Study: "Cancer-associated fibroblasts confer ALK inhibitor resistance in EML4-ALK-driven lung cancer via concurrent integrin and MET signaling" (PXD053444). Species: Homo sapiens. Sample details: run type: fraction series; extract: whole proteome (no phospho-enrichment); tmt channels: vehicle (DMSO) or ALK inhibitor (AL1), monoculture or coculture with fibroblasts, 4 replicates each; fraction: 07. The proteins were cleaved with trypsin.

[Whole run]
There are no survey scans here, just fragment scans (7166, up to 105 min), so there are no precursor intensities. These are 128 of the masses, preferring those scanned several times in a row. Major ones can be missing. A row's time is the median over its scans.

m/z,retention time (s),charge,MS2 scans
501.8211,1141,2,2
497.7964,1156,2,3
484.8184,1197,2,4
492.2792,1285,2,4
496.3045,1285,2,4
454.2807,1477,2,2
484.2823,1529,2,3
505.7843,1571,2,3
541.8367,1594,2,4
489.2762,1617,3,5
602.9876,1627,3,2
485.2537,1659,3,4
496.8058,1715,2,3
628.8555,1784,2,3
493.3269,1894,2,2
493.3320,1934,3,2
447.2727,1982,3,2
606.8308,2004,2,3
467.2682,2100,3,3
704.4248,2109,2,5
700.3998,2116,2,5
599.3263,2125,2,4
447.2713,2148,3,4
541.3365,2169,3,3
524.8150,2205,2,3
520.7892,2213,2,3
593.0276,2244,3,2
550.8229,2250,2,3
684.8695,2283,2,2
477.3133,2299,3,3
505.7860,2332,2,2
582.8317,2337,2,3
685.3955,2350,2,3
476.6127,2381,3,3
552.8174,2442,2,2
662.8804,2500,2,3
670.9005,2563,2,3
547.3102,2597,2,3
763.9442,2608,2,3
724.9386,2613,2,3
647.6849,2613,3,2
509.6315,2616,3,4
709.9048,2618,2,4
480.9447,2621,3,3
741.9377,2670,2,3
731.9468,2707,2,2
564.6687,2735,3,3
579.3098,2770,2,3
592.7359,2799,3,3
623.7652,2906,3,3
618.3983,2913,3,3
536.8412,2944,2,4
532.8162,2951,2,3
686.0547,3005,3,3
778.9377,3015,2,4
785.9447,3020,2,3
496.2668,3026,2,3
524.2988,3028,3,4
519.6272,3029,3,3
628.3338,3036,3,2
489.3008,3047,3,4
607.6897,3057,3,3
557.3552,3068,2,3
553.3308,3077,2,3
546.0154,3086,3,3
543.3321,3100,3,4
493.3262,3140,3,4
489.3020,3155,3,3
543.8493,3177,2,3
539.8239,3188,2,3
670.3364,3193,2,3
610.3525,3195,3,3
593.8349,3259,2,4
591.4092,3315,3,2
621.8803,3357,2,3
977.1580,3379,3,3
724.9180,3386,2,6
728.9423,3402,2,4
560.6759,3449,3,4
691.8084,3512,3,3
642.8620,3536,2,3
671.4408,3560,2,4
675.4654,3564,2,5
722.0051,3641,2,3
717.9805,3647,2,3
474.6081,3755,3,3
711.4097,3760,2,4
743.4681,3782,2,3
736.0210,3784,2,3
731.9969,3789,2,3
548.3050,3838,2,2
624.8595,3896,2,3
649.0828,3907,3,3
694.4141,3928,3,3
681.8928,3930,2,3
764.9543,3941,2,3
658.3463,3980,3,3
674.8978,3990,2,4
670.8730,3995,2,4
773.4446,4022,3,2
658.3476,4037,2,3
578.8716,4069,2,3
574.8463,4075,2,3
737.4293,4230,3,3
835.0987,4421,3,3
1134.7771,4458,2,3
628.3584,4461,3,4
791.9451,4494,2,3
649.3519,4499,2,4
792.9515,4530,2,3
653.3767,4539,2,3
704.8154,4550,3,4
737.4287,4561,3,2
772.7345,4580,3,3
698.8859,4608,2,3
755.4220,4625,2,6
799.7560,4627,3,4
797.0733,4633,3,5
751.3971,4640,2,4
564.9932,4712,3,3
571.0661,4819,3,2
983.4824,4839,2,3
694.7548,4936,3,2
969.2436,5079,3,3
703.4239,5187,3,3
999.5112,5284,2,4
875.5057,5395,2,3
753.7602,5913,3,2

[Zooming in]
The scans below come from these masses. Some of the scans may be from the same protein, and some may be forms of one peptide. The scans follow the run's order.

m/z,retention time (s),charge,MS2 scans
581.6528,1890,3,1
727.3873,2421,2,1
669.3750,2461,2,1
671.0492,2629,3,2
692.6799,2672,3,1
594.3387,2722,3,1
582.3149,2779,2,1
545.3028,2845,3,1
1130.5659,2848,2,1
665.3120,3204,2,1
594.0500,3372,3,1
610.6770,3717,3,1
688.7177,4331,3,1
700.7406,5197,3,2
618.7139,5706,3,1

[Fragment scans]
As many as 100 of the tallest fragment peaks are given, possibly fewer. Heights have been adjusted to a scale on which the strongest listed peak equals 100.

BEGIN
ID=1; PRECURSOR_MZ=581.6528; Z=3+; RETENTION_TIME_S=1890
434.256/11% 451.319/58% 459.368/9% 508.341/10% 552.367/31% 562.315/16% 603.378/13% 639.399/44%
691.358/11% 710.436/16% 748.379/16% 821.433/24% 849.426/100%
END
Rank 1: [+304.2071]-EQEGTPSASTK[+304.2071]
How sure: very strong
Source protein: Caskin-2 (CASKIN2, Q8WXE0)
Peak labels: b1 (434.26) | y1 (451.32) | y2 (552.37) | b2 (562.32) | y3 (639.40) | b3 (691.36) | y4 (710.44) | b4 (748.38) | a5 (821.43) | b5 (849.43)

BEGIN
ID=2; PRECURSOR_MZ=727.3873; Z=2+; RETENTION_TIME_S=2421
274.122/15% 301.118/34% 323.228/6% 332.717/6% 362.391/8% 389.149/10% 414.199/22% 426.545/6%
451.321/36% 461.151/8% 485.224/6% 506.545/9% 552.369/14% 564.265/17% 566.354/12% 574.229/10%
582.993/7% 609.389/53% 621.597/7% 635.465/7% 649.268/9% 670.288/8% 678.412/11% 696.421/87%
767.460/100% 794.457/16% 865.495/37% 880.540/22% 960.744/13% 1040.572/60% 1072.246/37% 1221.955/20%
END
Rank 1: NADLC[+57.0215]IASGTK[+304.2071]
How sure: very strong
Source protein: Recombining binding protein suppressor of hairless (RBPJ, Q06330)
Peak labels: int. LC[+57.0215] (274.12) | b3 (301.12) | int. DLC[+57.0215] (389.15) | b4 (414.20) | y1 (451.32) | y2 (552.37) | b5 (574.23) | y3 (609.39) | b6-NH3 (670.29) | y4-H2O (678.41) | y4 (696.42) | y5 (767.46) | y6 (880.54) | y7 (1040.57)

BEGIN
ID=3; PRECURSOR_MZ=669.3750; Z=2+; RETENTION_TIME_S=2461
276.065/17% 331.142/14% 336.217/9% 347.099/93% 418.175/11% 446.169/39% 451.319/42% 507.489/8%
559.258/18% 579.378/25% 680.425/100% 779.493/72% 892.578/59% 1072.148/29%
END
Rank 1: DC[+57.0215]AVIVTQK[+304.2071]
How sure: very strong
Source protein: Proteasome subunit alpha type-6 (PSMA6, P60900)
Peak labels: b2 (276.07) | int. C[+57.0215]AV (331.14) | b3 (347.10) | a4 (418.18) | b4 (446.17) | y1 (451.32) | b5 (559.26) | y2 (579.38) | y3 (680.43) | y4 (779.49) | y5 (892.58)

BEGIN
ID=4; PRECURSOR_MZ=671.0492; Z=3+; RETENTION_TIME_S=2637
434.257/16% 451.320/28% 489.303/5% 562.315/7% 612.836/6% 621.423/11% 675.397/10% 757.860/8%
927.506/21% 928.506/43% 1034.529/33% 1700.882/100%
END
Rank 1: [+304.2071]-EQLTEEAREGIK[+304.2071]
How sure: very strong
Source protein: DnaJ homolog subfamily B member 11 (DNAJB11, Q9UBS4)
Peak labels: b1 (434.26) | y1 (451.32) | y6 2+ (489.30) | b2 (562.32) | y3 (621.42) | b3 (675.40) | b6 (1034.53)

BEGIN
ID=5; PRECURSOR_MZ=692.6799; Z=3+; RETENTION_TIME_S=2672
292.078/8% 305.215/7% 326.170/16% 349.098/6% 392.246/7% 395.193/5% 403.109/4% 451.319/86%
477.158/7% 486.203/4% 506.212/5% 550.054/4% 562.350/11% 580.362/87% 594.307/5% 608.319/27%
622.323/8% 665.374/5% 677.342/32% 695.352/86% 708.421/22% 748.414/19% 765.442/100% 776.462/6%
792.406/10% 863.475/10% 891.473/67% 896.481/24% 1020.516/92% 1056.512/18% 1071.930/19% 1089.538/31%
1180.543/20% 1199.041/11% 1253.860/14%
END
Rank 1: [+304.2071]-STDSPVEC[+57.0215]MGQEK[+304.2071]
How sure: very strong
Source protein: Tissue factor (F3, P13726)
Peak labels: int. C[+57.0215]M (292.08) | whole tag (305.22) | int. PVE (326.17) | int. C[+57.0215]MG (349.10) | b1 (392.25) | y1 (451.32) | int. C[+57.0215]MGQ (477.16) | int. PVEC[+57.0215] (486.20) | y2-H2O (562.35) | y2 (580.36) | b3 (608.32) | b4-H2O (677.34) | b4 (695.35) | y3 (708.42) | y4-NH3 (748.41) | y4 (765.44) | b5 (792.41) | a6 (863.48) | b6 (891.47) | y5 (896.48) | b7 (1020.52) | y6 (1056.51) | b8 (1180.54)

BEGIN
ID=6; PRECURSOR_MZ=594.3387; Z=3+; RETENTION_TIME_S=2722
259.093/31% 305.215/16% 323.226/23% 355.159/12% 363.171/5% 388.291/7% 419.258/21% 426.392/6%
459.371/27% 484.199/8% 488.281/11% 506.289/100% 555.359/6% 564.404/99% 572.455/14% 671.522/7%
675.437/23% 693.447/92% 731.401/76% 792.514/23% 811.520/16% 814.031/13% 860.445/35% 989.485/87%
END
Rank 1: [+304.2071]-NSPQEEVELK[+304.2071]
How sure: very strong
Source protein: BAG family molecular chaperone regulator 1 (BAG1, Q99933)
Peak labels: int. EE (259.09) | whole tag (305.22) | int. PQE (355.16) | b1 (419.26) | b2-H2O (488.28) | b2 (506.29) | y2 (564.40) | y3-H2O (675.44) | y3 (693.45) | b4 (731.40) | y4 (792.51) | b5 (860.45) | b6 (989.49)

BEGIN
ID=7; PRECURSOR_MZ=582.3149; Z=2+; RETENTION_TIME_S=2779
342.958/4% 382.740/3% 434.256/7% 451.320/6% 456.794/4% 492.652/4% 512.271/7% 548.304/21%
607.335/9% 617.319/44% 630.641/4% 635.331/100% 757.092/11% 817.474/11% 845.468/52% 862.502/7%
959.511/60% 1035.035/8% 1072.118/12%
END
Rank 1: [+304.2071]-ENSPLNVS
How sure: strong
Source protein: Tissue factor (F3, P13726)
Peak labels: b1 (434.26) | y5-NH3 (512.27) | b2 (548.30) | a3 (607.34) | b3-H2O (617.32) | b3 (635.33) | a5 (817.47) | b5 (845.47) | b6 (959.51)

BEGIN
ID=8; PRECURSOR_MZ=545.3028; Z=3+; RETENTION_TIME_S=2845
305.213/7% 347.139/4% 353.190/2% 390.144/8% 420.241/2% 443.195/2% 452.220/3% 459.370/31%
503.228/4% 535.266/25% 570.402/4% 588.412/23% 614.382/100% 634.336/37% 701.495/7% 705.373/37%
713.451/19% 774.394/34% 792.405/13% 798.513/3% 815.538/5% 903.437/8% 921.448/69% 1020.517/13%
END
Rank 1: [+304.2071]-DDVASEVYK[+304.2071]
How sure: very strong
Source protein: GPI-anchor transamidase component PIGS (PIGS, Q96S52)
Peak labels: whole tag (305.21) | b1 (420.24) | b2 (535.27) | y2 (614.38) | b3 (634.34) | b4 (705.37) | y3 (713.45) | b5-H2O (774.39) | b5 (792.41) | b6-H2O (903.44) | b6 (921.45) | b7 (1020.52)

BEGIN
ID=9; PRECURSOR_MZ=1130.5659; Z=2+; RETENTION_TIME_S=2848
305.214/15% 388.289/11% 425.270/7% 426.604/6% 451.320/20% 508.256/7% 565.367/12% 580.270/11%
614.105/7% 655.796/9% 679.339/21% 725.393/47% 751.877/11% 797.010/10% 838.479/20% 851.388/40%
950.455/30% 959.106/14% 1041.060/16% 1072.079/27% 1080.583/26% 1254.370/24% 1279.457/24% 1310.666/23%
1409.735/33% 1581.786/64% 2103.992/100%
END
Rank 1: [+304.2071]-DC[+57.0215]VGDVTENQIC[+57.0215]NK[+304.2071]
How sure: very strong
Source protein: Thrombospondin-1 (THBS1, P07996)
Peak labels: whole tag (305.21) | y1 (451.32) | y2 (565.37) | b2 (580.27) | b3 (679.34) | y3 (725.39) | y4 (838.48) | b5 (851.39) | b6 (950.46) | y6 (1080.58) | y8 (1310.67) | y9 (1409.74) | y11 (1581.79)

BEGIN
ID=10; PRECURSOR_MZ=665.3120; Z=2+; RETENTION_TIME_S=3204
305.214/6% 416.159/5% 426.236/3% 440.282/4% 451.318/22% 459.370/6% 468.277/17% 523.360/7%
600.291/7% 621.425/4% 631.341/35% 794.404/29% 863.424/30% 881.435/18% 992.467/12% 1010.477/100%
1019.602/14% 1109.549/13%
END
Rank 1: [+304.2071]-YYYSEVSD
How sure: very strong
Source protein: MIF4G domain-containing protein (MIF4GD, A9UHW6)
Peak labels: whole tag (305.21) | a1 (440.28) | b1 (468.28) | b2 (631.34) | b3 (794.40) | b4-H2O (863.42) | b4 (881.44) | b5-H2O (992.47) | b5 (1010.48) | b6 (1109.55)

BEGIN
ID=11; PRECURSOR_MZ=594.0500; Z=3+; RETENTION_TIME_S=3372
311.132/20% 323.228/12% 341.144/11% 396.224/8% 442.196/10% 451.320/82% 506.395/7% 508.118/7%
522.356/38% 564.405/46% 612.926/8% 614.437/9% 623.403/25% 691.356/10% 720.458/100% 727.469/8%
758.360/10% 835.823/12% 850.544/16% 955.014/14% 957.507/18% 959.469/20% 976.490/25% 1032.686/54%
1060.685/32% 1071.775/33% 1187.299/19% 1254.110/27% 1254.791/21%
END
Rank 1: [+304.2071]-RIYIPLPTAK[+304.2071]
How sure: very strong
Source protein: Katanin p60 ATPase-containing subunit A-like 1 (KATNAL1, Q9BW62)
Peak labels: y1 (451.32) | y2 (522.36) | y3 (623.40) | y4 (720.46) | b4 (850.54) | a6 (1032.69) | b6 (1060.69)

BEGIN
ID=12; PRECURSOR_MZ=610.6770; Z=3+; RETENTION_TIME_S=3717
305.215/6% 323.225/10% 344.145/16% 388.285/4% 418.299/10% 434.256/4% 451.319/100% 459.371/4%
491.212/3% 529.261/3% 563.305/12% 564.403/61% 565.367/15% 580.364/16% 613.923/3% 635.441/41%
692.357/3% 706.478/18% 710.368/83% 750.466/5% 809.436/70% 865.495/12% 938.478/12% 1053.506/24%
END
Rank 1: [+304.2071]-EEFVEDAAALK[+304.2071]
How sure: very strong
Source protein: Protein unc-45 homolog A (UNC45A, Q9H3U1)
Peak labels: whole tag (305.22) | int. VED (344.15) | b1 (434.26) | y1 (451.32) | int. FVED (491.21) | y2 (564.40) | y3 (635.44) | b3-H2O (692.36) | y4 (706.48) | b3 (710.37) | b4 (809.44) | b5 (938.48) | b6 (1053.51)

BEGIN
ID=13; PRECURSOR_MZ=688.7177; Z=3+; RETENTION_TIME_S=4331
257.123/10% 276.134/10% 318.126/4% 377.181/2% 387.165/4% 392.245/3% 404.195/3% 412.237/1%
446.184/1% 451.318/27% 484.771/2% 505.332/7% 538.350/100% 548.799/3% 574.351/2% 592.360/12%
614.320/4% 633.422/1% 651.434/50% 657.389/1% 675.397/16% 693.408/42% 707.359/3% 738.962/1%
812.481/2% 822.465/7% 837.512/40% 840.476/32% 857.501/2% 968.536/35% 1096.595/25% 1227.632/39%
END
Rank 1: no peptide assigned

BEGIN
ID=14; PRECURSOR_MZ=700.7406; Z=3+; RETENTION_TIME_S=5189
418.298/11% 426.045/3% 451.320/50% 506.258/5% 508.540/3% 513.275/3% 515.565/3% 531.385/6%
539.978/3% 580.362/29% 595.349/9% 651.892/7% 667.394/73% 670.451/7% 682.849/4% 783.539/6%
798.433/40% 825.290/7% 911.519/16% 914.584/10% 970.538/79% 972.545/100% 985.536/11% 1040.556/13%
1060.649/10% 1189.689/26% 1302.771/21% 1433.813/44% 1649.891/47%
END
Rank 1: [+304.2071]-LIRLMEEIMSEK[+304.2071]
How sure: very strong
Source protein: Probable ATP-dependent RNA helicase DDX5 (DDX5, P17844)
Peak labels: b1 (418.30) | y1 (451.32) | b2 (531.39) | y2 (580.36) | b7 2+ (595.35) | b8 2+ (651.89) | y3 (667.39) | b3-NH3 (670.45) | b4-NH3 (783.54) | y4 (798.43) | y5 (911.52) | b5-NH3 (914.58) | y6 (1040.56) | b6 (1060.65) | b7 (1189.69) | b8 (1302.77) | b9 (1433.81) | b11 (1649.89)

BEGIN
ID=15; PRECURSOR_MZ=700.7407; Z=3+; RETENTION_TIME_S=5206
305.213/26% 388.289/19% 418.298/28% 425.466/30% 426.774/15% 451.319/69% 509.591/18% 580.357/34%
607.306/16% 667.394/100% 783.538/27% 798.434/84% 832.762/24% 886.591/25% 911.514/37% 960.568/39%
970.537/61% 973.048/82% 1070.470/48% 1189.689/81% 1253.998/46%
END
The same precursor as scan 14 and at about the same time. Shared peaks include scan 14's b1, b7, y1, y2, y3, y4 and y5.
Rank 1: [+304.2071]-LIRLMEEIMSEK[+304.2071]
How sure: very strong
Source protein: Probable ATP-dependent RNA helicase DDX5 (DDX5, P17844)
Peak labels: whole tag (305.21) | b1 (418.30) | y1 (451.32) | y2 (580.36) | y3 (667.39) | b4-NH3 (783.54) | y4 (798.43) | y5 (911.51) | b7 (1189.69)

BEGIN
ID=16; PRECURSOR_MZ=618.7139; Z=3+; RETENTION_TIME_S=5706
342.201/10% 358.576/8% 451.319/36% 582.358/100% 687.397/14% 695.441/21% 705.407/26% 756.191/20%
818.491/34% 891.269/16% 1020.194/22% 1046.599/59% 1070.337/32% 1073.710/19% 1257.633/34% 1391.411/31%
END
Rank 1: [+304.2071]-AVETLLDLIMK[+304.2071]
How sure: very strong
Source protein: Ras-related protein Rab-27B (RAB27B, O00194)
Peak labels: int. LLD (342.20) | y1 (451.32) | y2 (582.36) | b4-H2O (687.40) | y3 (695.44) | b4 (705.41) | b5 (818.49) | b7 (1046.60)

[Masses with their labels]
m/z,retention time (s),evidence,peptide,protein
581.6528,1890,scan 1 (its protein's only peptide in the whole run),[+304.2071]-EQEGTPSASTK[+304.2071],CASKIN2 (rests on one peptide)
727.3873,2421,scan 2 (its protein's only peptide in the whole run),NADLC[+57.0215]IASGTK[+304.2071],RBPJ (rests on one peptide)
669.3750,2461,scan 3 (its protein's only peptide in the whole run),DC[+57.0215]AVIVTQK[+304.2071],PSMA6 (rests on one peptide)
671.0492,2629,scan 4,[+304.2071]-EQLTEEAREGIK[+304.2071],DNAJB11
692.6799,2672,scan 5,[+304.2071]-STDSPVEC[+57.0215]MGQEK[+304.2071],F3
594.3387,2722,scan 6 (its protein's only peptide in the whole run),[+304.2071]-NSPQEEVELK[+304.2071],BAG1 (rests on one peptide)
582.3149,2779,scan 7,[+304.2071]-ENSPLNVS,F3
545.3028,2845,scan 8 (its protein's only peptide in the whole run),[+304.2071]-DDVASEVYK[+304.2071],PIGS (rests on one peptide)
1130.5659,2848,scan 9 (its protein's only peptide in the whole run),[+304.2071]-DC[+57.0215]VGDVTENQIC[+57.0215]NK[+304.2071],THBS1 (rests on one peptide)
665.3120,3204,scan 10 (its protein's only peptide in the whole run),[+304.2071]-YYYSEVSD,MIF4GD (rests on one peptide)
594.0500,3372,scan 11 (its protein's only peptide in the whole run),[+304.2071]-RIYIPLPTAK[+304.2071],KATNAL1 (rests on one peptide)
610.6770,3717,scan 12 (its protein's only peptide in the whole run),[+304.2071]-EEFVEDAAALK[+304.2071],UNC45A (rests on one peptide)
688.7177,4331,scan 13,unlabelled,-
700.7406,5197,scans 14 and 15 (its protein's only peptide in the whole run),[+304.2071]-LIRLMEEIMSEK[+304.2071],DDX5 (rests on one peptide)
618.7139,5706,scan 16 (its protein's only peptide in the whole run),[+304.2071]-AVETLLDLIMK[+304.2071],RAB27B (rests on one peptide)

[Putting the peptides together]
- Scans 5 and 7: 2 peptides of Tissue factor (F3, P13726). These scans cover residues 234-246 and 288-295 of its 295 residues.